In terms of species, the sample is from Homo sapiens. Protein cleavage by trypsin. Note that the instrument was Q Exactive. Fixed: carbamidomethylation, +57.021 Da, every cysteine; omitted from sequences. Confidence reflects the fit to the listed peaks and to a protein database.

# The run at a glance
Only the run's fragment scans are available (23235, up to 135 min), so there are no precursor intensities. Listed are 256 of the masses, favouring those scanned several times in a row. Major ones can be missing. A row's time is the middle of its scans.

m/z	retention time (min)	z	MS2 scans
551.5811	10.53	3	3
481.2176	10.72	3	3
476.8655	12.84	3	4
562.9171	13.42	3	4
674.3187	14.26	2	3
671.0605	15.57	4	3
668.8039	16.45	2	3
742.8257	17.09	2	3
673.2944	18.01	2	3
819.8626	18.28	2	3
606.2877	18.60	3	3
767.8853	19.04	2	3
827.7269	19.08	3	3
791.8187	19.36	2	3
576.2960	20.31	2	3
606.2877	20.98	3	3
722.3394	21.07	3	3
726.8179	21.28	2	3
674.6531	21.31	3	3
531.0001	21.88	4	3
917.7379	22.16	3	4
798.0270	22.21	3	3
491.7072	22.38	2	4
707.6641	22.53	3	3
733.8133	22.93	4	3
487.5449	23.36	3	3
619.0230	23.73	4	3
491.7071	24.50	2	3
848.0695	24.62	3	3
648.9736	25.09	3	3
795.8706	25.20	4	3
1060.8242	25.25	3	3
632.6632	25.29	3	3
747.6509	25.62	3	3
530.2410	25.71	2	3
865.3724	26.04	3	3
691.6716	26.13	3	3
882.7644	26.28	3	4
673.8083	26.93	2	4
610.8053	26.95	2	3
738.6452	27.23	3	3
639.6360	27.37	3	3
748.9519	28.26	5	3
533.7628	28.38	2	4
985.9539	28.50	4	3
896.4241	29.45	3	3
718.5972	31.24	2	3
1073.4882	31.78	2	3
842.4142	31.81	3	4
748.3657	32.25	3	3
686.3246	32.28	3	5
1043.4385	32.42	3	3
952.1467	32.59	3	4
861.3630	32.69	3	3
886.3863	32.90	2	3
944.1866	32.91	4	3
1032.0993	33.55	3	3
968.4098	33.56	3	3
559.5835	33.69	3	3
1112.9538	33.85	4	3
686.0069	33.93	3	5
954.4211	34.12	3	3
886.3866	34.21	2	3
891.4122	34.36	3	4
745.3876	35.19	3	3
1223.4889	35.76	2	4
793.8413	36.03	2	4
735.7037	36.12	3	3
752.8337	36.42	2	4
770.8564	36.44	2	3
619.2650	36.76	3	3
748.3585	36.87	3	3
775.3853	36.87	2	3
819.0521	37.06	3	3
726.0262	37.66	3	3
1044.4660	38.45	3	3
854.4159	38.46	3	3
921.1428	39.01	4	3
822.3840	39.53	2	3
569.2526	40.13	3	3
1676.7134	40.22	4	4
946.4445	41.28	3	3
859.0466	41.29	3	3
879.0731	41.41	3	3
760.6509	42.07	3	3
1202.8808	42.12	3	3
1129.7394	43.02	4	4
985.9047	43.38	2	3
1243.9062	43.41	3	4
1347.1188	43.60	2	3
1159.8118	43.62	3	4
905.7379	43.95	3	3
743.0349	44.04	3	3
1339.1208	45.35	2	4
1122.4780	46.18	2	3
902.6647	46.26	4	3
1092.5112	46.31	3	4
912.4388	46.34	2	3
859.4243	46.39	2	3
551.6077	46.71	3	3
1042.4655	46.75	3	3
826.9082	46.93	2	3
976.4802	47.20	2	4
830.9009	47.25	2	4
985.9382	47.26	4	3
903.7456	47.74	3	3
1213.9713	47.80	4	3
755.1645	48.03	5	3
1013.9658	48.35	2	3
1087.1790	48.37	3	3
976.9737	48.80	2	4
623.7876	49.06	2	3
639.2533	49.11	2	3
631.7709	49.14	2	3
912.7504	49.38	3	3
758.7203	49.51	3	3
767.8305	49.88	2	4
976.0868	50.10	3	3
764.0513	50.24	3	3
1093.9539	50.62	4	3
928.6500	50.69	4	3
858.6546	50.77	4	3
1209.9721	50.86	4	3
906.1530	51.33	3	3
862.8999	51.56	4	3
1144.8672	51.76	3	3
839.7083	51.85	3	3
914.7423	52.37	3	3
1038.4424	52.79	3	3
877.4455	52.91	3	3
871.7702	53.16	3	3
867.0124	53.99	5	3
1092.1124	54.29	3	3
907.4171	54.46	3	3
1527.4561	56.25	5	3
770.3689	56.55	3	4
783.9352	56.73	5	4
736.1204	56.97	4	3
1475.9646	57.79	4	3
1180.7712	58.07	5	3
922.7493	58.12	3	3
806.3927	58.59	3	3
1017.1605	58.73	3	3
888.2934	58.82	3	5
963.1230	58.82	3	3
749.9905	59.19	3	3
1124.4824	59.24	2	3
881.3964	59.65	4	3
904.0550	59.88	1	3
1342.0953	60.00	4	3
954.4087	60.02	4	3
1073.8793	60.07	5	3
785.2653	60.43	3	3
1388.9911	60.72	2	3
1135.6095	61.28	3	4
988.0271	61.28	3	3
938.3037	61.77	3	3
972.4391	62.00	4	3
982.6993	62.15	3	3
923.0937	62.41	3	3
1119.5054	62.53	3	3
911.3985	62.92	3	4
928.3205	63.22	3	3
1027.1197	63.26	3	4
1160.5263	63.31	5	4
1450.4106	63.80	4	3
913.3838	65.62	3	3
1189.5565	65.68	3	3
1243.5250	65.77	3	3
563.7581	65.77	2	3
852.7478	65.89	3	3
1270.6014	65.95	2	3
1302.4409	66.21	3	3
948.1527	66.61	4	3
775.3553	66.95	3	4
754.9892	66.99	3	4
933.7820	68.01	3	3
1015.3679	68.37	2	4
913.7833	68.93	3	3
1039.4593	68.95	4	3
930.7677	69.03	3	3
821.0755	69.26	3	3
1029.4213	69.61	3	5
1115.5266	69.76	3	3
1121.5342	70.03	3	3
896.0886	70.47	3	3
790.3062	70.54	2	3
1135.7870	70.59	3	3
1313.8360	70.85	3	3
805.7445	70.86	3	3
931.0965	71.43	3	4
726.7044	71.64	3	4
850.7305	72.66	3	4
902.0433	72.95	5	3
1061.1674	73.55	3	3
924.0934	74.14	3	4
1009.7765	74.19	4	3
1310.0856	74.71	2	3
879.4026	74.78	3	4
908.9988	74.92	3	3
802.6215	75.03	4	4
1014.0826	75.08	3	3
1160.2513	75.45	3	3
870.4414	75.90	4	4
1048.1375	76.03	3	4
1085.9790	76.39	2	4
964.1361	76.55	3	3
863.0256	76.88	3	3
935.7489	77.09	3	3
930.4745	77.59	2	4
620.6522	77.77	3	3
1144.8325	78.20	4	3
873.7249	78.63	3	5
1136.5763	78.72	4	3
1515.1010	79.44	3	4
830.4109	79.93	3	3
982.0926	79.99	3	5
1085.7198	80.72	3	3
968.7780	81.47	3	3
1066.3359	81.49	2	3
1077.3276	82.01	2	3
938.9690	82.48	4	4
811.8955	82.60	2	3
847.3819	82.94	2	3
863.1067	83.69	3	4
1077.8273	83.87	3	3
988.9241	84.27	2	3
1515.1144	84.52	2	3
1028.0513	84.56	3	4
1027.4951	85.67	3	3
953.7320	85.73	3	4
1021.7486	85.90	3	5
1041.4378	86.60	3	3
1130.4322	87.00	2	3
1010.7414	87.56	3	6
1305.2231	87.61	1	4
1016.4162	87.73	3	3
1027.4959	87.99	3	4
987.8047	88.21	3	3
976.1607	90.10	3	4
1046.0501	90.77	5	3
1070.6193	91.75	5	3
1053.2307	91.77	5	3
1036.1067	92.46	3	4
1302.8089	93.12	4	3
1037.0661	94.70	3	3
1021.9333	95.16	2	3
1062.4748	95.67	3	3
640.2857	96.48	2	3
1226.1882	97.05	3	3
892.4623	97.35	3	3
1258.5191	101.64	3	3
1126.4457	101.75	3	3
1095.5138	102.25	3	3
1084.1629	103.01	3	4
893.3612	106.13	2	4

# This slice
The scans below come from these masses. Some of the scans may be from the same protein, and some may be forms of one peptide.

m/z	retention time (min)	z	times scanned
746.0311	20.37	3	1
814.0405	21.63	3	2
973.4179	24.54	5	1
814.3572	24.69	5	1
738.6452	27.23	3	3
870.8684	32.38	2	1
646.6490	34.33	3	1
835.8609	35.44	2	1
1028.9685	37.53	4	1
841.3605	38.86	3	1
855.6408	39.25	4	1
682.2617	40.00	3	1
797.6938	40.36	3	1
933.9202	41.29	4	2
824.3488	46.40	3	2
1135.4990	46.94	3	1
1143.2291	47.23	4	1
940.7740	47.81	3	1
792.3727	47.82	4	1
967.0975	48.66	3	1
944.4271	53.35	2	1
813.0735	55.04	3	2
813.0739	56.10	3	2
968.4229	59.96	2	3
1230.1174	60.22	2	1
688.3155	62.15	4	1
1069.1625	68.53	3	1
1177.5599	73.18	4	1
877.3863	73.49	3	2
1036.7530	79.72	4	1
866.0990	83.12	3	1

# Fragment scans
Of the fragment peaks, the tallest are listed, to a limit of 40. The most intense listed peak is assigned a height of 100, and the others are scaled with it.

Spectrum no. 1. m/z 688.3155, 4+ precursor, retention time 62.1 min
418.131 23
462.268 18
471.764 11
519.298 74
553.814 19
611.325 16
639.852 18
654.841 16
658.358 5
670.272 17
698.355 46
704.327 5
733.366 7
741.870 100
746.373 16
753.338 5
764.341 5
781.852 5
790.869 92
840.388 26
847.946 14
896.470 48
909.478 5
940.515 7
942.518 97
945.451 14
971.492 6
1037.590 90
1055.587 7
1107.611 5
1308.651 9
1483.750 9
Best match: (ac)-MEDLDQSPLVSSSDS(ph)PPRPQPAFK (90%)
Protein: Reticulon-4 (RTN4, Q9NQC3)
Marked peaks:
418.131 23 b3
462.268 18 y4
471.764 11 ?
519.298 74 y9 2+
553.814 19 y10-H3PO4 2+
611.325 16 y11-H3PO4 2+
639.852 18 ?
654.841 16 y12-H3PO4 2+
658.358 5 ?
670.272 17 ?
698.355 46 y13-H3PO4 2+
704.327 5 ?
733.366 7 ?
741.870 100 y14-H3PO4 2+
746.373 16 ?
753.338 5 ?
764.341 5 ?
781.852 5 y14-H2O 2+
790.869 92 y14 2+
840.388 26 y15 2+
847.946 14 y16-H3PO4 2+
896.470 48 y17-H3PO4 2+
909.478 5 ?
940.515 7 ?
942.518 97 ?
945.451 14 y17 2+
971.492 6 ?
1037.590 90 y9
1055.587 7 ?
1107.611 5 ?
1308.651 9 y12-H3PO4
1483.750 9 ?

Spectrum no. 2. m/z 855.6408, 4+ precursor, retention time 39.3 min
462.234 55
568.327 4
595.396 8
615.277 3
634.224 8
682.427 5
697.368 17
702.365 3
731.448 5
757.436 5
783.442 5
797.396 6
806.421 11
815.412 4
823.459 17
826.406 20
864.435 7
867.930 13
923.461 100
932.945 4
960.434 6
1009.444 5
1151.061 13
Best match: GTEPS(ph)PGGTPQPSRPVS(ph)PAGPPEGVPEEAQPPR (20%); GTEPSPGGT(ph)PQPSRPVS(ph)PAGPPEGVPEEAQPPR (10%); GTEPS(ph)PGGT(ph)PQPSRPVSPAGPPEGVPEEAQPPR (10%); GTEPSPGGTPQPS(ph)RPVS(ph)PAGPPEGVPEEAQPPR (5%)
Positional isomers that this scan does not fully resolve.
Protein: B-cell CLL/lymphoma 7 protein family member C (BCL7C, Q8WUZ0), if the peptide is right
Marked peaks under the best match:
462.234 55 y8 2+
568.327 4 y5
595.396 8 ?
615.277 3 ?
634.224 8 ?
682.427 5 ?
697.368 17 y6
702.365 3 ?
731.448 5 ?
757.436 5 ?
783.442 5 ?
797.396 6 ?
806.421 11 ?
815.412 4 ?
823.459 17 ?
826.406 20 y7
864.435 7 ?
867.930 13 ?
923.461 100 y8
932.945 4 ?
960.434 6 b20-H3PO4 2+
1009.444 5 b20 2+
1151.061 13 ?

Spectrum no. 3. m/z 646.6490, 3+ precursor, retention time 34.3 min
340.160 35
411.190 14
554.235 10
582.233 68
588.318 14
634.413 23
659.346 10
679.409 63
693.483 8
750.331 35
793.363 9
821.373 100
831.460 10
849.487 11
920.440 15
Best match: HGGVCAPAAVATS(ph)PPGAIPK (70%); HGGVCAPAAVAT(ph)SPPGAIPK (20%)
Positional isomers that this scan does not fully resolve.
Protein: Transforming acidic coiled-coil-containing protein 3 (TACC3, Q9Y6A5)
Marked peaks under the best match:
340.160 35 ?
411.190 14 b9 2+
554.235 10 ?
582.233 68 ?
588.318 14 ?
634.413 23 ?
659.346 10 ?
679.409 63 y7
693.483 8 ?
750.331 35 b8
793.363 9 ?
821.373 100 b9
831.460 10 ?
849.487 11 y9-H3PO4
920.440 15 b10

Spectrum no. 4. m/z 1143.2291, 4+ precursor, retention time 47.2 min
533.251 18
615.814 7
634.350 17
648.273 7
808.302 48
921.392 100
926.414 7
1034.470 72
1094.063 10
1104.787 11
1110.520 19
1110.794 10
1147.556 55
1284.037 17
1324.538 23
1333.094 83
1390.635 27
Best match: KKGEEEVT(ph)AVDGYETDHQDYCEVCQQGGEIILCDTCPR at M+1 (15%); KKGEEEVTAVDGYET(ph)DHQDYCEVCQQGGEIILCDTCPR at M+1 (15%); KKGEEEVTAVDGY(ph)ETDHQDYCEVCQQGGEIILCDTCPR at M+1 (15%); KKGEEEVTAVDGYETDHQDY(ph)CEVCQQGGEIILCDTCPR at M+1 (10%)
Positional isomers that this scan does not fully resolve.
Protein: Chromodomain-helicase-DNA-binding protein 4 (CHD4, Q14839), if the peptide is right
Marked peaks under the best match:
533.251 18 y4
615.814 7 ?
634.350 17 ?
648.273 7 y5
808.302 48 y6
921.392 100 y7
926.414 7 ?
1034.470 72 y8
1094.063 10 ?
1104.787 11 ?
1110.520 19 ?
1110.794 10 ?
1147.556 55 y9
1284.037 17 ?
1324.538 23 ?
1333.094 83 ?
1390.635 27 y12

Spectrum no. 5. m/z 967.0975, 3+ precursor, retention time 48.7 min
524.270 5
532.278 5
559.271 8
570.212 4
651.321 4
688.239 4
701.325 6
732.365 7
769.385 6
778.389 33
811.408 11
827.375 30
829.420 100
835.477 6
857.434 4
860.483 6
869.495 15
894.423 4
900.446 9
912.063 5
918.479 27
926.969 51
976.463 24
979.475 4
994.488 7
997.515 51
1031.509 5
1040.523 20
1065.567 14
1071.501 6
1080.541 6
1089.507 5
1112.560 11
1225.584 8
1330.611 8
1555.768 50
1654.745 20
Best match: MQN(deam)GFGSPEPSLPGT(ph)PHSPAPPSGGTWK (35%); MQNGFGSPEPSLPGTPHS(ph)PAPPSGGTWK at M+1 (15%); MQNGFGSPEPSLPGT(ph)PHSPAPPSGGTWK at M+1 (5%)
Protein: Zinc finger protein 687 (ZNF687, Q8N1G0), if the peptide is right
Marked peaks under the best match:
524.270 5 internal-PEPSL
532.278 5 ?
559.271 8 ?
570.212 4 ?
651.321 4 y13-NH3 2+
688.239 4 ?
701.325 6 ?
732.365 7 y7
769.385 6 ?
778.389 33 y16-H3PO4 2+
811.408 11 y8-H2O
827.375 30 y16 2+
829.420 100 y8
835.477 6 ?
857.434 4 ?
860.483 6 ?
869.495 15 ?
894.423 4 ?
900.446 9 y9
912.063 5 ?
918.479 27 ?
926.969 51 y19-H3PO4 2+
976.463 24 ?
979.475 4 ?
994.488 7 ?
997.515 51 y10
1031.509 5 ?
1040.523 20 ?
1065.567 14 ?
1071.501 6 ?
1080.541 6 ?
1089.507 5 ?
1112.560 11 ?
1225.584 8 y24-H2O 2+
1330.611 8 ?
1555.768 50 y16-H3PO4
1654.745 20 ?

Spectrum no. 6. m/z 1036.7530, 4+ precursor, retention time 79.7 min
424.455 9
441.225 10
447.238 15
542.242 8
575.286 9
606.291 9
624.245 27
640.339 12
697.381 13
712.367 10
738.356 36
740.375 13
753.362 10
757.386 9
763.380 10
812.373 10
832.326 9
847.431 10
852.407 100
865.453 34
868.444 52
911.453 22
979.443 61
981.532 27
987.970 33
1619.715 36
Best match: none found

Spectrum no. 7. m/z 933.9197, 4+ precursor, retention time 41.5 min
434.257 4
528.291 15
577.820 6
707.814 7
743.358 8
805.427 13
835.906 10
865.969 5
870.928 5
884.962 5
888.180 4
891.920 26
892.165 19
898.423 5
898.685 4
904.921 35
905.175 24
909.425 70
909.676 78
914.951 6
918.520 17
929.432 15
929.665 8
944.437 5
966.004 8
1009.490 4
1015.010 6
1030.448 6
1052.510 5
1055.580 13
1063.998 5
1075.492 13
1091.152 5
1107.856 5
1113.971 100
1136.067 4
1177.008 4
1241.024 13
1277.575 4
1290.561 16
Best match: S(ph)PEGEQEDRPGLHAYEKEDSDEVHLEELSLSK (90%)
Protein: Lymphocyte-specific protein 1 (LSP1, P33241)
Marked peaks:
434.257 4 y4
528.291 15 y9 2+
577.820 6 y10 2+
707.814 7 b13-H3PO4 2+
743.358 8 ?
805.427 13 y7
835.906 10 ?
865.969 5 ?
870.928 5 ?
884.962 5 ?
888.180 4 ?
891.920 26 ?
892.165 19 y31 4+
898.423 5 ?
898.685 4 ?
904.921 35 ?
905.175 24 ?
909.425 70 precursor-H3PO4 4+
909.676 78 precursor-H3PO4 4+ isotope
914.951 6 ?
918.520 17 y8
929.432 15 precursor-H2O 4+
929.665 8 precursor-NH3 4+
944.437 5 ?
966.004 8 ?
1009.490 4 ?
1015.010 6 ?
1030.448 6 ?
1052.510 5 ?
1055.580 13 y9
1063.998 5 ?
1075.492 13 y18 2+
1091.152 5 ?
1107.856 5 ?
1113.971 100 ?
1136.067 4 ?
1177.008 4 ?
1241.024 13 b22-H3PO4 2+
1277.575 4 b12-H3PO4
1290.561 16 b23-H3PO4 2+

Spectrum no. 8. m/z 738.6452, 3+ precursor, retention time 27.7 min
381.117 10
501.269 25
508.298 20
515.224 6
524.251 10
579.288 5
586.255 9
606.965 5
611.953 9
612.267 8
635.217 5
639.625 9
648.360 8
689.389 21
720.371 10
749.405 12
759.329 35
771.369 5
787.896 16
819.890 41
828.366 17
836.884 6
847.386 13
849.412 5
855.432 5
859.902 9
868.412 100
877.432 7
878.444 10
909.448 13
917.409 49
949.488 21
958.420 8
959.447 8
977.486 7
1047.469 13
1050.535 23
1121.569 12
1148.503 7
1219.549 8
Best match: no confident match

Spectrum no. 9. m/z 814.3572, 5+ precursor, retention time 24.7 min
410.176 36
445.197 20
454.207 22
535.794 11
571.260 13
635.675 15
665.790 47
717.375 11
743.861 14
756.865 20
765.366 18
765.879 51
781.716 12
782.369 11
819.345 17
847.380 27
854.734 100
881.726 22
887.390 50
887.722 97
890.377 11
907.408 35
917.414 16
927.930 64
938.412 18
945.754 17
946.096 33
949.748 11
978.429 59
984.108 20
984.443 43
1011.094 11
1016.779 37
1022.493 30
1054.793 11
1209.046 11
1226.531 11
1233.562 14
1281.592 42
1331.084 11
Best match: QQHEGAQGALDSGEPPQCRS(ph)PEGEQEDRPGLHAYEK (55%)
Protein: Lymphocyte-specific protein 1 (LSP1, P33241), if the peptide is right
Marked peaks:
410.176 36 b8-NH3 2+
445.197 20 b9-H2O 2+
454.207 22 b9 2+
535.794 11 y9 2+
571.260 13 ?
635.675 15 ?
665.790 47 ?
717.375 11 ?
743.861 14 ?
756.865 20 ?
765.366 18 ?
765.879 51 ?
781.716 12 ?
782.369 11 ?
819.345 17 b8-NH3
847.380 27 ?
854.734 100 ?
881.726 22 ?
887.390 50 y22 3+
887.722 97 y22 3+ isotope
890.377 11 b9-NH3
907.408 35 b9
917.414 16 ?
927.930 64 ?
938.412 18 ?
945.754 17 ?
946.096 33 ?
949.748 11 ?
978.429 59 y25 3+
984.108 20 ?
984.443 43 ?
1011.094 11 ?
1016.779 37 y26 3+
1022.493 30 ?
1054.793 11 ?
1209.046 11 ?
1226.531 11 ?
1233.562 14 ?
1281.592 42 y22-H3PO4 2+
1331.084 11 ?

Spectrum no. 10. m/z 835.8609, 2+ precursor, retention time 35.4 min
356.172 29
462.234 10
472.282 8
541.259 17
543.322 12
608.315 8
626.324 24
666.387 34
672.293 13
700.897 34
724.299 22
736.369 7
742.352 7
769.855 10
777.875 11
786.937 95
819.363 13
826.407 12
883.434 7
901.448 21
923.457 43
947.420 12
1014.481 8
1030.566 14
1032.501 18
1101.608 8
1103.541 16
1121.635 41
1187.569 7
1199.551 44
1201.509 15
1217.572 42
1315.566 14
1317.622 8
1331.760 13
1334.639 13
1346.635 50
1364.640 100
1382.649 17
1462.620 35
Best match: AHFNAMFQPSS(ph)PTR (50%); AHFNAMFQPSSPT(ph)R (25%); AHFNAMFQPS(ph)SPTR (20%)
Positional isomers that this scan does not fully resolve.
Protein: General transcription factor 3C polypeptide 2 (GTF3C2, Q8WUA4)
Marked peaks under the best match:
356.172 29 b3
462.234 10 ?
472.282 8 ?
541.259 17 ?
543.322 12 ?
608.315 8 ?
626.324 24 y6-H3PO4
666.387 34 ?
672.293 13 b6
700.897 34 ?
724.299 22 y6
736.369 7 ?
742.352 7 ?
769.855 10 ?
777.875 11 ?
786.937 95 ?
819.363 13 b7
826.407 12 ?
883.434 7 ?
901.448 21 y8-H3PO4
923.457 43 ?
947.420 12 b8
1014.481 8 ?
1030.566 14 ?
1032.501 18 y9-H3PO4
1101.608 8 ?
1103.541 16 y10-H3PO4
1121.635 41 ?
1187.569 7 ?
1199.551 44 ?
1201.509 15 y10
1217.572 42 y11-H3PO4
1315.566 14 ?
1317.622 8 ?
1331.760 13 ?
1334.639 13 ?
1346.635 50 ?
1364.640 100 y12-H3PO4
1382.649 17 ?
1462.620 35 y12

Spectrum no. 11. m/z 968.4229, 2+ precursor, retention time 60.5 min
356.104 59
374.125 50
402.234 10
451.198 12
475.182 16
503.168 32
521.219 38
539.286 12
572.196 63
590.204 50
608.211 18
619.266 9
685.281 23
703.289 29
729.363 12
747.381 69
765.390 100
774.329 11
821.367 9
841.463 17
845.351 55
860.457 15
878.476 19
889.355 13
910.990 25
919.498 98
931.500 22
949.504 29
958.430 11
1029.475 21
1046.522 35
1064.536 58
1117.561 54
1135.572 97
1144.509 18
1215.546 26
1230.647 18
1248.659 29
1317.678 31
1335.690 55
Best match: (ac)-SDEFSLADALPEHS(ph)PAK (60%); (ac)-S(ph)DEFSLADALPEHSPAK (35%)
Positional isomers that this scan does not fully resolve.
Protein: MAPK-interacting and spindle-stabilizing protein-like (MAPK1IP1L, Q8NDC0)
Marked peaks under the best match:
356.104 59 b3-H2O
374.125 50 b3
402.234 10 ?
451.198 12 ?
475.182 16 ?
503.168 32 b4-H2O
521.219 38 ?
539.286 12 ?
572.196 63 ?
590.204 50 b5-H2O
608.211 18 b5
619.266 9 y5
685.281 23 ?
703.289 29 b6-H2O
729.363 12 ?
747.381 69 y7-H3PO4
765.390 100 ?
774.329 11 b7-H2O
821.367 9 ?
841.463 17 ?
845.351 55 y7
860.457 15 y8-H3PO4
878.476 19 ?
889.355 13 b8-H2O
910.990 25 ?
919.498 98 ?
931.500 22 y9-H3PO4
949.504 29 ?
958.430 11 y8
1029.475 21 y9
1046.522 35 y10-H3PO4
1064.536 58 ?
1117.561 54 y11-H3PO4
1135.572 97 ?
1144.509 18 y10
1215.546 26 y11
1230.647 18 y12-H3PO4
1248.659 29 ?
1317.678 31 y13-H3PO4
1335.690 55 ?

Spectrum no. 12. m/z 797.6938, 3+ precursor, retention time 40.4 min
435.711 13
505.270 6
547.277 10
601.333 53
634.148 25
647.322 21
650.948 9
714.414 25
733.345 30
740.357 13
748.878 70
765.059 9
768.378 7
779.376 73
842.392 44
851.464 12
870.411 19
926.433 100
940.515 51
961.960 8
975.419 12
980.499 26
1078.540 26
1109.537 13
Best match: VSPASPAGS(ph)PSADFAVHGESLGDR (90%)
Protein: Endosome-associated-trafficking regulator 1 (ENTR1, Q96C92)
Marked peaks:
435.711 13 y8 2+
505.270 6 ?
547.277 10 y5
601.333 53 ?
634.148 25 ?
647.322 21 ?
650.948 9 ?
714.414 25 ?
733.345 30 y7
740.357 13 ?
748.878 70 ?
765.059 9 ?
768.378 7 ?
779.376 73 y15 2+
842.392 44 y17-H3PO4 2+
851.464 12 ?
870.411 19 y8
926.433 100 y19-H3PO4 2+
940.515 51 ?
961.960 8 ?
975.419 12 y19 2+
980.499 26 ?
1078.540 26 ?
1109.537 13 ?

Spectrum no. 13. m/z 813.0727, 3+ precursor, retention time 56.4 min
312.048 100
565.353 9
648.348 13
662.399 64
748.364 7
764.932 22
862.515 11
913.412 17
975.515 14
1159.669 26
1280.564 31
Best match: VERPPS(ph)PFSMAPQASLPPVPPR (55%); VERPPSPFS(ph)MAPQASLPPVPPR (5%)
Positional isomers that this scan does not fully resolve.
Protein: E3 ubiquitin-protein ligase CBL (CBL, P22681), if the peptide is right
Marked peaks under the best match:
312.048 100 ?
565.353 9 y5
648.348 13 b6-H3PO4
662.399 64 y6
748.364 7 ?
764.932 22 ?
862.515 11 y8
913.412 17 ?
975.515 14 ?
1159.669 26 ?
1280.564 31 ?

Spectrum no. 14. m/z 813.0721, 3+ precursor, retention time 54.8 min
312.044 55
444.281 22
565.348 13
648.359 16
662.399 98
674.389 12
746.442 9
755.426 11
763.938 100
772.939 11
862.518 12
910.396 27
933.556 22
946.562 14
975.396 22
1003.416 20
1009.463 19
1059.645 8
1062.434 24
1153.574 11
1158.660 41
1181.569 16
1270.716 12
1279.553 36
Best match: VERPPS(ph)PFSMAPQASLPPVPPR (75%); VERPPSPFS(ph)MAPQASLPPVPPR (15%)
Positional isomers that this scan does not fully resolve.
Protein: E3 ubiquitin-protein ligase CBL (CBL, P22681)
Marked peaks under the best match:
312.044 55 ?
444.281 22 ?
565.348 13 y5
648.359 16 b6-H3PO4
662.399 98 y6
674.389 12 ?
746.442 9 ?
755.426 11 ?
763.938 100 ?
772.939 11 ?
862.518 12 y8
910.396 27 ?
933.556 22 y9
946.562 14 ?
975.396 22 ?
1003.416 20 ?
1009.463 19 ?
1059.645 8 ?
1062.434 24 ?
1153.574 11 ?
1158.660 41 y11
1181.569 16 b11-H3PO4
1270.716 12 ?
1279.553 36 b11

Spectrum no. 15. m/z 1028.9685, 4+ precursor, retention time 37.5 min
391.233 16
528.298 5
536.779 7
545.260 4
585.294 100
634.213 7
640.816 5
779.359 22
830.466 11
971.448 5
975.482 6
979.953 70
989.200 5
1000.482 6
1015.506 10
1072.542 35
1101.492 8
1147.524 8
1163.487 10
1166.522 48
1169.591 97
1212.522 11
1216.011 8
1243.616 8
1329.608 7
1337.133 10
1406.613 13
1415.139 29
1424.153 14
Best match: QIAQSKEDDDVIVNKPHVS(ph)DEEEEEPPFYHHPFK (55%); QIAQS(ph)KEDDDVIVNKPHVSDEEEEEPPFYHHPFK (5%)
Positional isomers that this scan does not fully resolve.
Protein: Protein SON (SON, P18583), if the peptide is right
Marked peaks under the best match:
391.233 16 y3
528.298 5 y4
536.779 7 y8 2+
545.260 4 ?
585.294 100 y9 2+
634.213 7 ?
640.816 5 y10-H2O 2+
779.359 22 internal-PPFYHH
830.466 11 ?
971.448 5 ?
975.482 6 y7
979.953 70 ?
989.200 5 ?
1000.482 6 ?
1015.506 10 ?
1072.542 35 y8
1101.492 8 ?
1147.524 8 ?
1163.487 10 ?
1166.522 48 y19-H3PO4 2+
1169.591 97 y9
1212.522 11 b11-NH3
1216.011 8 ?
1243.616 8 ?
1329.608 7 ?
1337.133 10 y22-H3PO4 2+
1406.613 13 ?
1415.139 29 ?
1424.153 14 ?

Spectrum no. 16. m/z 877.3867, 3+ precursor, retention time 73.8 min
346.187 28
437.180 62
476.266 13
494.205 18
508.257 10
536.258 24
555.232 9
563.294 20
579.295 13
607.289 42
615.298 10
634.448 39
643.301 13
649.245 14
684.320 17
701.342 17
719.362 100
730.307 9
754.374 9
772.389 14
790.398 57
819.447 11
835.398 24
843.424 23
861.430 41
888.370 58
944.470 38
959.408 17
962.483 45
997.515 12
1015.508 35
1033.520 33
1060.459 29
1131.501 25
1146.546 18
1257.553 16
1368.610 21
Best match: LCYVALDFEQEMATAASS(ph)SSLEK (75%); LCYVALDFEQEMATAAS(ph)SSSLEK (15%); LCYVALDFEQEMATAASSS(ph)SLEK (5%)
Positional isomers that this scan does not fully resolve.
Protein: Actin, cytoplasmic 1 (ACTB, P60709) (or a close relative)
Marked peaks under the best match:
346.187 28 ?
437.180 62 b3
476.266 13 y4
494.205 18 internal-CYVA
508.257 10 a4
536.258 24 b4
555.232 9 ?
563.294 20 y5
579.295 13 a5
607.289 42 b5
615.298 10 ?
634.448 39 ?
643.301 13 ?
649.245 14 ?
684.320 17 ?
701.342 17 ?
719.362 100 y7-H3PO4
730.307 9 y6
754.374 9 ?
772.389 14 ?
790.398 57 y8-H3PO4
819.447 11 ?
835.398 24 b7
843.424 23 ?
861.430 41 y9-H3PO4
888.370 58 y8
944.470 38 ?
959.408 17 y9
962.483 45 y10-H3PO4
997.515 12 ?
1015.508 35 ?
1033.520 33 y11-H3PO4
1060.459 29 y10
1131.501 25 y11
1146.546 18 ?
1257.553 16 ?
1368.610 21 b11

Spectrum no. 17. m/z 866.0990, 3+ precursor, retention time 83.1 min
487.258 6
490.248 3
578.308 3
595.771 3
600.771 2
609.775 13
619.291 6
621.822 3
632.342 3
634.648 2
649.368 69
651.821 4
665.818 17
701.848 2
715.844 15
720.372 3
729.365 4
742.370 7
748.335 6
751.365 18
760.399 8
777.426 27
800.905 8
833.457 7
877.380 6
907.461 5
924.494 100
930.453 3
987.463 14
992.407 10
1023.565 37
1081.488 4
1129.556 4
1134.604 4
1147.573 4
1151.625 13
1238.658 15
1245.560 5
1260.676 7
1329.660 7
Best match: SSS(ph)APLIHGLSDLSQVFQPYTLR (30%); S(ph)SSAPLIHGLSDLSQVFQPYTLR (25%); SS(ph)SAPLIHGLSDLSQVFQPYTLR (20%); SSSAPLIHGLS(ph)DLSQVFQPYTLR (15%)
Positional isomers that this scan does not fully resolve.
Protein: PABIR family member 2 (PABIR2, Q7Z309)
Marked peaks under the best match:
487.258 6 ?
490.248 3 ?
578.308 3 ?
595.771 3 ?
600.771 2 ?
609.775 13 ?
619.291 6 ?
621.822 3 ?
632.342 3 y5-NH3
634.648 2 ?
649.368 69 y5
651.821 4 ?
665.818 17 ?
701.848 2 ?
715.844 15 ?
720.372 3 ?
729.365 4 ?
742.370 7 ?
748.335 6 ?
751.365 18 ?
760.399 8 y6-NH3
777.426 27 y6
800.905 8 ?
833.457 7 ?
877.380 6 ?
907.461 5 y7-NH3
924.494 100 y7
930.453 3 ?
987.463 14 ?
992.407 10 ?
1023.565 37 y8
1081.488 4 ?
1129.556 4 ?
1134.604 4 y9-NH3
1147.573 4 b12-H3PO4
1151.625 13 y9
1238.658 15 y10
1245.560 5 b12
1260.676 7 ?
1329.660 7 ?

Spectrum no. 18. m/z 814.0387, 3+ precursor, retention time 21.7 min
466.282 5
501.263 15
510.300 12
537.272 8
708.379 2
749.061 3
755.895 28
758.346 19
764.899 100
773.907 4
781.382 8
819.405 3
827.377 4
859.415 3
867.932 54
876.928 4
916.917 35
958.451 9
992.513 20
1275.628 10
Best match: VKAQT(ph)PPGPSLSGSKS(ph)PCPQEK (65%); VKAQT(ph)PPGPSLSGS(ph)KSPCPQEK (10%); VKAQT(ph)PPGPSLS(ph)GSKSPCPQEK (5%); VKAQT(ph)PPGPS(ph)LSGSKSPCPQEK (5%)
Positional isomers that this scan does not fully resolve.
Protein: Serine/arginine repetitive matrix protein 2 (SRRM2, Q9UQ35)
Marked peaks under the best match:
466.282 5 ?
501.263 15 y4
510.300 12 b5-H3PO4
537.272 8 ?
708.379 2 ?
749.061 3 ?
755.895 28 ?
758.346 19 y6
764.899 100 ?
773.907 4 ?
781.382 8 precursor-H3PO4 3+
819.405 3 y16-H3PO4 2+
827.377 4 y7-H3PO4
859.415 3 b8
867.932 54 y17-H3PO4 2+
876.928 4 ?
916.917 35 y17 2+
958.451 9 y18-H3PO4 2+
992.513 20 ?
1275.628 10 ?

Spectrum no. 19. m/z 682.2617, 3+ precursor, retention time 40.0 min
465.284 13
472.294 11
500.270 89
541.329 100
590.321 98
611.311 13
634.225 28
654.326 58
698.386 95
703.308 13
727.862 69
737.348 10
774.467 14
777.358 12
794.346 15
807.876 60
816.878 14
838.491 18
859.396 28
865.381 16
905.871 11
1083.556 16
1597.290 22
Best match: M(ox)SCFS(ph)RPSMS(ph)PTPLDR (35%); M(ox)S(ph)CFSRPSMS(ph)PTPLDR (25%); M(ox)SCFSRPS(ph)MS(ph)PTPLDR (25%)
Positional isomers that this scan does not fully resolve.
Protein: Serine/arginine repetitive matrix protein 2 (SRRM2, Q9UQ35)
Marked peaks under the best match:
465.284 13 ?
472.294 11 ?
500.270 89 ?
541.329 100 ?
590.321 98 ?
611.311 13 ?
634.225 28 ?
654.326 58 ?
698.386 95 y6
703.308 13 y12-H3PO4 2+
727.862 69 ?
737.348 10 ?
774.467 14 ?
777.358 12 ?
794.346 15 ?
807.876 60 ?
816.878 14 ?
838.491 18 ?
859.396 28 ?
865.381 16 y7
905.871 11 y14 2+
1083.556 16 ?
1597.290 22 ?

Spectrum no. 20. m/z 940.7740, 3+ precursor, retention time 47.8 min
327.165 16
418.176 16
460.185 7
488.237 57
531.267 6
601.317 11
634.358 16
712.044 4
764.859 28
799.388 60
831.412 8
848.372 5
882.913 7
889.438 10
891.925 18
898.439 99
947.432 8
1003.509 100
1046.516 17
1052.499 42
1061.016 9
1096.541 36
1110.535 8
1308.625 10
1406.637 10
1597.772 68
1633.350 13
Best match: SAVCIADPLPTPS(ph)QEKSQTELPDEK (65%); SAVCIADPLPTPSQEKS(ph)QTELPDEK (20%)
Positional isomers that this scan does not fully resolve.
Protein: Ribonucleases P/MRP protein subunit POP1 (POP1, Q99575)
Marked peaks under the best match:
327.165 16 ?
418.176 16 b4
460.185 7 internal-CIAD
488.237 57 y4
531.267 6 b5
601.317 11 y5
634.358 16 ?
712.044 4 ?
764.859 28 ?
799.388 60 y14-H3PO4 2+
831.412 8 y7
848.372 5 y14 2+
882.913 7 ?
889.438 10 ?
891.925 18 ?
898.439 99 y16-H3PO4 2+
947.432 8 y16 2+
1003.509 100 y18-H3PO4 2+
1046.516 17 y9
1052.499 42 y18 2+
1061.016 9 y19-H3PO4 2+
1096.541 36 y20-H3PO4 2+
1110.535 8 ?
1308.625 10 ?
1406.637 10 ?
1597.772 68 y14-H3PO4
1633.350 13 ?

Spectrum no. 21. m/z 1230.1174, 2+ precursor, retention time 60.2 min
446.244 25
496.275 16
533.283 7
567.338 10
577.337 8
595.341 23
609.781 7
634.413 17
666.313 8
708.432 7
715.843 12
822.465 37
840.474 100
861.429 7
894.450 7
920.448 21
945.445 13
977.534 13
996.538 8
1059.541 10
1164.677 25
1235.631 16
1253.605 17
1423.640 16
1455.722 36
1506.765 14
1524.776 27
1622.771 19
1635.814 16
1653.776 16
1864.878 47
Best match: TPSPLVLEGTIEQSSPPLS(ph)PTTK (45%); TPSPLVLEGTIEQSS(ph)PPLSPTTK (20%); TPSPLVLEGTIEQSSPPLSPTT(ph)K (10%); TPSPLVLEGTIEQSSPPLSPT(ph)TK (10%)
Positional isomers that this scan does not fully resolve.
Protein: Lymphocyte-specific protein 1 (LSP1, P33241)
Marked peaks under the best match:
446.244 25 ?
496.275 16 b5
533.283 7 ?
567.338 10 ?
577.337 8 b6-H2O
595.341 23 b6
609.781 7 ?
634.413 17 ?
666.313 8 ?
708.432 7 b7
715.843 12 ?
822.465 37 y8-H3PO4
840.474 100 ?
861.429 7 ?
894.450 7 ?
920.448 21 y8
945.445 13 ?
977.534 13 b10-H2O
996.538 8 y10-H3PO4
1059.541 10 ?
1164.677 25 ?
1235.631 16 ?
1253.605 17 ?
1423.640 16 ?
1455.722 36 ?
1506.765 14 ?
1524.776 27 y15-H3PO4
1622.771 19 y15
1635.814 16 ?
1653.776 16 ?
1864.878 47 y17

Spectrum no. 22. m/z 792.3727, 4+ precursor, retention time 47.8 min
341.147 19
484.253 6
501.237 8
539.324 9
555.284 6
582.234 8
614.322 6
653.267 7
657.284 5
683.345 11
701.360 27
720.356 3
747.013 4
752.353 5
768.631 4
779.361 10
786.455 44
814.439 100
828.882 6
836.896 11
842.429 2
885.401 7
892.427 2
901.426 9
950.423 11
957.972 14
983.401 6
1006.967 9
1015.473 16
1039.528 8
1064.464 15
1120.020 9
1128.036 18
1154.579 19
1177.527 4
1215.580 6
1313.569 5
Best match: RSQELSLPQDLEDTQLSDKGCLAGGGS(ph)PK (90%)
Protein: Caspase recruitment domain-containing protein 9 (CARD9, Q9H257)
Marked peaks:
341.147 19 internal-PQD
484.253 6 y6-H3PO4
501.237 8 b4
539.324 9 ?
555.284 6 y7-H3PO4
582.234 8 y6
614.322 6 b5
653.267 7 y7
657.284 5 y13 2+
683.345 11 b6-H2O
701.360 27 b6
720.356 3 ?
747.013 4 ?
752.353 5 ?
768.631 4 ?
779.361 10 ?
786.455 44 ?
814.439 100 b7
828.882 6 ?
836.896 11 y17-H3PO4 2+
842.429 2 ?
885.401 7 ?
892.427 2 ?
901.426 9 y18-H3PO4 2+
950.423 11 y18 2+
957.972 14 y19-H3PO4 2+
983.401 6 y10
1006.967 9 y19 2+
1015.473 16 y20-H3PO4 2+
1039.528 8 ?
1064.464 15 y20 2+
1120.020 9 ?
1128.036 18 y22-H3PO4 2+
1154.579 19 b10
1177.527 4 ?
1215.580 6 y13-H3PO4
1313.569 5 y13

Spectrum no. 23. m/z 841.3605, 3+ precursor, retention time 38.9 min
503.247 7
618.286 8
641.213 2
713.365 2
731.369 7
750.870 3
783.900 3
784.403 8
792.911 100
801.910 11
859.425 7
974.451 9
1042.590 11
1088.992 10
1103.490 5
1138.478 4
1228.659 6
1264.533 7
Best match: TFPLAHS(ph)PQAECEDQLDAQER (75%); T(ph)FPLAHSPQAECEDQLDAQER (15%)
Positional isomers that this scan does not fully resolve.
Protein: KAT8 regulatory NSL complex subunit 1 (KANSL1, Q7Z3B3)
Marked peaks under the best match:
503.247 7 ?
618.286 8 y5
641.213 2 ?
713.365 2 y6-H2O
731.369 7 y6
750.870 3 ?
783.900 3 ?
784.403 8 ?
792.911 100 ?
801.910 11 ?
859.425 7 y7
974.451 9 y8
1042.590 11 ?
1088.992 10 ?
1103.490 5 y9
1138.478 4 ?
1228.659 6 ?
1264.533 7 ?

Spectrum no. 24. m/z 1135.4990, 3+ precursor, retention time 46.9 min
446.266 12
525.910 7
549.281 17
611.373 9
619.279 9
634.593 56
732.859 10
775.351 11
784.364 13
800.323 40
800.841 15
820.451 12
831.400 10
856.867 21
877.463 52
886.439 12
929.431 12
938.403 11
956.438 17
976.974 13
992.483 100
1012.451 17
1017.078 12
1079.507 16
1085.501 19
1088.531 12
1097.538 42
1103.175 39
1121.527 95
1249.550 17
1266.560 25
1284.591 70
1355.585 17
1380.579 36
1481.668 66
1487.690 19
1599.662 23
Best match: DFAPSEKHEQADEDLLS(ph)QYEN(deam)GSSTVVEAK (90%)
Protein: DNA topoisomerase 2-binding protein 1 (TOPBP1, Q92547)
Marked peaks:
446.266 12 y4
525.910 7 ?
549.281 17 ?
611.373 9 ?
619.279 9 ?
634.593 56 ?
732.859 10 ?
775.351 11 b7
784.364 13 ?
800.323 40 b14 2+
800.841 15 ?
820.451 12 y8
831.400 10 ?
856.867 21 b15 2+
877.463 52 y9
886.439 12 ?
929.431 12 ?
938.403 11 ?
956.438 17 ?
976.974 13 ?
992.483 100 y10
1012.451 17 ?
1017.078 12 ?
1079.507 16 ?
1085.501 19 ?
1088.531 12 ?
1097.538 42 ?
1103.175 39 ?
1121.527 95 y11
1249.550 17 ?
1266.560 25 y12-H2O
1284.591 70 y12
1355.585 17 b12
1380.579 36 ?
1481.668 66 y14-H3PO4
1487.690 19 ?
1599.662 23 b14

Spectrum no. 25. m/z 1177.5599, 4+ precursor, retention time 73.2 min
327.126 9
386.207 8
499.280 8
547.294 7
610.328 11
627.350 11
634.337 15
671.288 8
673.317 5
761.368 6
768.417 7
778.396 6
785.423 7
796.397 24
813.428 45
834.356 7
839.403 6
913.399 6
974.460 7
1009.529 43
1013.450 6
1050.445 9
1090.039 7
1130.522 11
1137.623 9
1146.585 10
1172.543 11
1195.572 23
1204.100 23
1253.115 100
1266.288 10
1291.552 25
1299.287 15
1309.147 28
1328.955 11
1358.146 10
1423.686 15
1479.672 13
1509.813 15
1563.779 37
Best match: LASNLQWPSCPTQYSELQVDIQNLEDS(ph)PFQKPLHDSEIAK at M+1 (35%); LASNLQWPSCPTQY(ph)SELQVDIQNLEDSPFQKPLHDSEIAK at M+1 (10%); LASNLQWPSCPTQYS(ph)ELQVDIQNLEDSPFQKPLHDSEIAK at M+1 (5%)
Positional isomers that this scan does not fully resolve.
Protein: DNA topoisomerase 2-binding protein 1 (TOPBP1, Q92547), if the peptide is right
Marked peaks under the best match:
327.126 9 ?
386.207 8 b4
499.280 8 b5
547.294 7 ?
610.328 11 b6-NH3
627.350 11 b6
634.337 15 ?
671.288 8 internal-PSCPTQ
673.317 5 ?
761.368 6 ?
768.417 7 ?
778.396 6 ?
785.423 7 ?
796.397 24 b7-NH3
813.428 45 b7
834.356 7 ?
839.403 6 ?
913.399 6 ?
974.460 7 ?
1009.529 43 y9
1013.450 6 ?
1050.445 9 ?
1090.039 7 ?
1130.522 11 ?
1137.623 9 y10
1146.585 10 ?
1172.543 11 ?
1195.572 23 ?
1204.100 23 ?
1253.115 100 y22-H3PO4 2+
1266.288 10 ?
1291.552 25 ?
1299.287 15 ?
1309.147 28 ?
1328.955 11 ?
1358.146 10 ?
1423.686 15 ?
1479.672 13 ?
1509.813 15 y13
1563.779 37 ?

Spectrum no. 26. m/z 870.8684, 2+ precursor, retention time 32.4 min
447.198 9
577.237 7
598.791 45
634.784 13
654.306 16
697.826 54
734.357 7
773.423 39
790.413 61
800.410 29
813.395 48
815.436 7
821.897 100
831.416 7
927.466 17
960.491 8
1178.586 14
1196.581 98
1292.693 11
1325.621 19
Best match: TFS(ph)EPGDHPGMLTSGK (85%); T(ph)FSEPGDHPGMLTSGK (5%)
Positional isomers that this scan does not fully resolve.
Protein: Uridine-cytidine kinase 1 (UCK1, Q9HA47)
Marked peaks under the best match:
447.198 9 ?
577.237 7 ?
598.791 45 y12 2+
634.784 13 ?
654.306 16 y13-H2O 2+
697.826 54 y14-H3PO4 2+
734.357 7 ?
773.423 39 ?
790.413 61 y8
800.410 29 ?
813.395 48 ?
815.436 7 ?
821.897 100 ?
831.416 7 ?
927.466 17 y9
960.491 8 ?
1178.586 14 ?
1196.581 98 y12
1292.693 11 ?
1325.621 19 y13

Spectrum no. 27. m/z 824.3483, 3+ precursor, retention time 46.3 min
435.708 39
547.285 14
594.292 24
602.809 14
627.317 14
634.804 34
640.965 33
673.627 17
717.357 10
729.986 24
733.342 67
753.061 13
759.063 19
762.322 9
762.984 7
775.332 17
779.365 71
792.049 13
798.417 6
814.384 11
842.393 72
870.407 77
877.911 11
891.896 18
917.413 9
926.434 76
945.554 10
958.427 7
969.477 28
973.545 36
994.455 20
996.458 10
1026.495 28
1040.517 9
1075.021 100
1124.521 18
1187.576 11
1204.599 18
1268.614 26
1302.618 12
Best match: VSPAS(ph)PAGS(ph)PSADFAVHGESLGDR (50%); VS(ph)PASPAGS(ph)PSADFAVHGESLGDR (40%)
Positional isomers that this scan does not fully resolve.
Protein: Endosome-associated-trafficking regulator 1 (ENTR1, Q96C92)
Marked peaks under the best match:
435.708 39 y8 2+
547.285 14 y5
594.292 24 y11 2+
602.809 14 ?
627.317 14 ?
634.804 34 ?
640.965 33 ?
673.627 17 ?
717.357 10 ?
729.986 24 ?
733.342 67 y7
753.061 13 ?
759.063 19 ?
762.322 9 ?
762.984 7 ?
775.332 17 ?
779.365 71 y15 2+
792.049 13 ?
798.417 6 ?
814.384 11 ?
842.393 72 y17-H3PO4 2+
870.407 77 y8
877.911 11 y18-H3PO4 2+
891.896 18 ?
917.413 9 ?
926.434 76 y19-H3PO4 2+
945.554 10 ?
958.427 7 ?
969.477 28 y9
973.545 36 ?
994.455 20 ?
996.458 10 ?
1026.495 28 ?
1040.517 9 y10
1075.021 100 ?
1124.521 18 ?
1187.576 11 y11
1204.599 18 ?
1268.614 26 ?
1302.618 12 y12

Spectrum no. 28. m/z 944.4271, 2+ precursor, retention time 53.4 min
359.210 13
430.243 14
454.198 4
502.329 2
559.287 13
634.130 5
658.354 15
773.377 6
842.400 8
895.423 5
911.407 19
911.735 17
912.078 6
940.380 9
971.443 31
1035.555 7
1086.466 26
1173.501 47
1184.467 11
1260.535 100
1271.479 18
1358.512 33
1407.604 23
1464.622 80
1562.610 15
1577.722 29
Best match: VLLGFSSDES(ph)DVEASPR (99%)
Protein: Inner nuclear membrane protein Man1 (LEMD3, Q9Y2U8)
Marked peaks:
359.210 13 y3
430.243 14 y4
454.198 4 ?
502.329 2 ?
559.287 13 y5
634.130 5 ?
658.354 15 y6
773.377 6 y7
842.400 8 y8-H3PO4
895.423 5 precursor-H3PO4 2+
911.407 19 ?
911.735 17 ?
912.078 6 ?
940.380 9 y8
971.443 31 y9-H3PO4
1035.555 7 ?
1086.466 26 y10-H3PO4
1173.501 47 y11-H3PO4
1184.467 11 y10
1260.535 100 y12-H3PO4
1271.479 18 y11
1358.512 33 y12
1407.604 23 y13-H3PO4
1464.622 80 y14-H3PO4
1562.610 15 y14
1577.722 29 y15-H3PO4

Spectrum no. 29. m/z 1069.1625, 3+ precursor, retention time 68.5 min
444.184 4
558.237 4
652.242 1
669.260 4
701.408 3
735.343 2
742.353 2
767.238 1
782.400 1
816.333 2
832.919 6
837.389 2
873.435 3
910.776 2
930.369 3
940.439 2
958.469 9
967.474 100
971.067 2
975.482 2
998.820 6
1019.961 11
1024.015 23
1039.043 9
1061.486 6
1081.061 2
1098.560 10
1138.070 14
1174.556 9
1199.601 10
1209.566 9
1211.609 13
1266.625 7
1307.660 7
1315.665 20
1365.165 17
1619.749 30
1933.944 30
Best match: GGS(ph)PYNQFDIIPGDTLGGHTGPAGDSWLPAK (90%)
Protein: Trinucleotide repeat-containing gene 6B protein (TNRC6B, Q9UPQ9)
Marked peaks:
444.184 4 b5-H3PO4
558.237 4 b6-H3PO4
652.242 1 ?
669.260 4 ?
701.408 3 ?
735.343 2 ?
742.353 2 ?
767.238 1 b7-NH3
782.400 1 y16 2+
816.333 2 ?
832.919 6 y17 2+
837.389 2 ?
873.435 3 ?
910.776 2 ?
930.369 3 ?
940.439 2 ?
958.469 9 y20-H2O 2+
967.474 100 y20 2+
971.067 2 ?
975.482 2 y28 3+
998.820 6 ?
1019.961 11 ?
1024.015 23 y21 2+
1039.043 9 ?
1061.486 6 ?
1081.061 2 ?
1098.560 10 y11
1138.070 14 y23 2+
1174.556 9 b11-H3PO4
1199.601 10 y12
1209.566 9 ?
1211.609 13 y24 2+
1266.625 7 y25-H2O 2+
1307.660 7 ?
1315.665 20 ?
1365.165 17 ?
1619.749 30 ?
1933.944 30 y20

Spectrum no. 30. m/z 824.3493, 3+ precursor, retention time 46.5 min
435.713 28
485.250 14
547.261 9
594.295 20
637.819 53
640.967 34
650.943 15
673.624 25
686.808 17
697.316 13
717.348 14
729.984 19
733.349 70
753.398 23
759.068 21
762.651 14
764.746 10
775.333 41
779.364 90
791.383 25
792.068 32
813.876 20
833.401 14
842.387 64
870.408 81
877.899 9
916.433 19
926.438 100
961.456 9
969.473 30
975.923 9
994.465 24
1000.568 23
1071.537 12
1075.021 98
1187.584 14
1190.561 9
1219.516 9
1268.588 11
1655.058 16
Best match: VSPAS(ph)PAGS(ph)PSADFAVHGESLGDR (50%); VS(ph)PASPAGS(ph)PSADFAVHGESLGDR (40%)
Positional isomers that this scan does not fully resolve.
Protein: Endosome-associated-trafficking regulator 1 (ENTR1, Q96C92)
Marked peaks under the best match:
435.713 28 y8 2+
485.250 14 y9 2+
547.261 9 ?
594.295 20 y11 2+
637.819 53 ?
640.967 34 ?
650.943 15 ?
673.624 25 ?
686.808 17 ?
697.316 13 ?
717.348 14 ?
729.984 19 ?
733.349 70 y7
753.398 23 ?
759.068 21 ?
762.651 14 ?
764.746 10 ?
775.333 41 ?
779.364 90 y15 2+
791.383 25 ?
792.068 32 ?
813.876 20 y16-H3PO4 2+
833.401 14 ?
842.387 64 y17-H3PO4 2+
870.408 81 y8
877.899 9 y18-H3PO4 2+
916.433 19 ?
926.438 100 y19-H3PO4 2+
961.456 9 ?
969.473 30 y9
975.923 9 ?
994.465 24 ?
1000.568 23 ?
1071.537 12 ?
1075.021 98 ?
1187.584 14 y11
1190.561 9 ?
1219.516 9 ?
1268.588 11 ?
1655.058 16 ?

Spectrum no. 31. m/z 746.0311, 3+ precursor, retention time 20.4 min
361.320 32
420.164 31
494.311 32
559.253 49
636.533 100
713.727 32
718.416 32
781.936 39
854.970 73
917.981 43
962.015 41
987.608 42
Best match: SESGS(ph)PSAGGHSKPPHSPLVLK (30%); S(ph)ESGSPSAGGHSKPPHSPLVLK (15%); SES(ph)GSPSAGGHSKPPHSPLVLK (10%); SESGSPSAGGHS(ph)KPPHSPLVLK (5%)
Positional isomers that this scan does not fully resolve.
Protein: Myc proto-oncogene protein (MYC, P01106), if the peptide is right
Marked peaks under the best match:
361.320 32 ?
420.164 31 ?
494.311 32 y9 2+
559.253 49 ?
636.533 100 ?
713.727 32 ?
718.416 32 y14-H2O 2+
781.936 39 ?
854.970 73 y17 2+
917.981 43 ?
962.015 41 ?
987.608 42 y9

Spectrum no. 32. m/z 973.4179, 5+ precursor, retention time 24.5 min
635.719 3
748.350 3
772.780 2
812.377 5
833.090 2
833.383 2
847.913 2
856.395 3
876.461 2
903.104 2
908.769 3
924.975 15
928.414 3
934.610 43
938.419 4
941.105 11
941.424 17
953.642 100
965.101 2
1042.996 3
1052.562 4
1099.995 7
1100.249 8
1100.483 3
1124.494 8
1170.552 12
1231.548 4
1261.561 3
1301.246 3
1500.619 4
Best match: not identified

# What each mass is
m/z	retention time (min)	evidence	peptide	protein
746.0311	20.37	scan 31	SESGS(ph)PSAGGHSKPPHSPLVLK (only a guess)	MYC, if the peptide is right
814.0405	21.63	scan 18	VKAQT(ph)PPGPSLSGSKS(ph)PCPQEK (site uncertain)	SRRM2
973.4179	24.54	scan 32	not assigned	-
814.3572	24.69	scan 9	QQHEGAQGALDSGEPPQCRS(ph)PEGEQEDRPGLHAYEK (uncertain)	LSP1, if the peptide is right
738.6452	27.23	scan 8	not assigned	-
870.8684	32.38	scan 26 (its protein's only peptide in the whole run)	TFS(ph)EPGDHPGMLTSGK (site uncertain)	UCK1 (rests on one peptide)
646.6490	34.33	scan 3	HGGVCAPAAVATS(ph)PPGAIPK (site uncertain)	TACC3
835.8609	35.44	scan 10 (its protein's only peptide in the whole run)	AHFNAMFQPSS(ph)PTR (site uncertain)	GTF3C2 (rests on one peptide)
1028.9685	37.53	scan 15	QIAQSKEDDDVIVNKPHVS(ph)DEEEEEPPFYHHPFK (uncertain)	SON, if the peptide is right
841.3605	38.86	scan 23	TFPLAHS(ph)PQAECEDQLDAQER (site uncertain)	KANSL1
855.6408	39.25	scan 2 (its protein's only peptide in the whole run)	GTEPS(ph)PGGTPQPSRPVS(ph)PAGPPEGVPEEAQPPR (only a guess)	BCL7C, if the peptide is right (rests on one peptide)
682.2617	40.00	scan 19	M(ox)SCFS(ph)RPSMS(ph)PTPLDR (site uncertain)	SRRM2
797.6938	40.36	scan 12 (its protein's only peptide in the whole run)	VSPASPAGS(ph)PSADFAVHGESLGDR	ENTR1 (rests on one peptide)
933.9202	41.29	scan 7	S(ph)PEGEQEDRPGLHAYEKEDSDEVHLEELSLSK	LSP1
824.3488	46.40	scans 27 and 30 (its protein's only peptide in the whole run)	VSPAS(ph)PAGS(ph)PSADFAVHGESLGDR (site uncertain)	ENTR1 (rests on one peptide)
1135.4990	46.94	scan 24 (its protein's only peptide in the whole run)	DFAPSEKHEQADEDLLS(ph)QYEN(deam)GSSTVVEAK	TOPBP1 (rests on one peptide)
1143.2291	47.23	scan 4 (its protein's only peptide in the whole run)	KKGEEEVT(ph)AVDGYETDHQDYCEVCQQGGEIILCDTCPR at M+1 (only a guess)	CHD4, if the peptide is right (rests on one peptide)
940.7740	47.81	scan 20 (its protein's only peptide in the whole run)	SAVCIADPLPTPS(ph)QEKSQTELPDEK (site uncertain)	POP1 (rests on one peptide)
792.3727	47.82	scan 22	RSQELSLPQDLEDTQLSDKGCLAGGGS(ph)PK	CARD9
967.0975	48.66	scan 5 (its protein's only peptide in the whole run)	MQN(deam)GFGSPEPSLPGT(ph)PHSPAPPSGGTWK (only a guess)	ZNF687, if the peptide is right (rests on one peptide)
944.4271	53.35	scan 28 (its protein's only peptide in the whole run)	VLLGFSSDES(ph)DVEASPR	LEMD3 (rests on one peptide)
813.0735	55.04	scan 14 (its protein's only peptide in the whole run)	VERPPS(ph)PFSMAPQASLPPVPPR (site uncertain)	CBL (rests on one peptide)
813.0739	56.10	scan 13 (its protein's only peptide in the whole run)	VERPPS(ph)PFSMAPQASLPPVPPR (uncertain)	CBL, if the peptide is right (rests on one peptide)
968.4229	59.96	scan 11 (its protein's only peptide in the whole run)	(ac)-SDEFSLADALPEHS(ph)PAK (site uncertain)	MAPK1IP1L (rests on one peptide)
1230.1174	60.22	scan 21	TPSPLVLEGTIEQSSPPLS(ph)PTTK (site uncertain)	LSP1
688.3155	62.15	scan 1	(ac)-MEDLDQSPLVSSSDS(ph)PPRPQPAFK	RTN4
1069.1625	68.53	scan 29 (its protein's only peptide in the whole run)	GGS(ph)PYNQFDIIPGDTLGGHTGPAGDSWLPAK	TNRC6B (rests on one peptide)
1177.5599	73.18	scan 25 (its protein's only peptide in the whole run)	LASNLQWPSCPTQYSELQVDIQNLEDS(ph)PFQKPLHDSEIAK at M+1 (only a guess)	TOPBP1, if the peptide is right (rests on one peptide)
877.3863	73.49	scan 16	LCYVALDFEQEMATAASS(ph)SSLEK (site uncertain)	ACTB (or a close relative)
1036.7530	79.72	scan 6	not assigned	-
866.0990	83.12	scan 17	SSS(ph)APLIHGLSDLSQVFQPYTLR (site uncertain)	PABIR2

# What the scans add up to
- Scans 7 and 21: 2 peptides of Lymphocyte-specific protein 1 (LSP1, P33241). These scans cover residues 111-142 and 175-197 of its 339 residues. Scan 9 may belong here too.
- Scans 18 and 19: 2 peptides of Serine/arginine repetitive matrix protein 2 (SRRM2, Q9UQ35). These scans cover residues 999-1020 and 2114-2129 of its 2752 residues.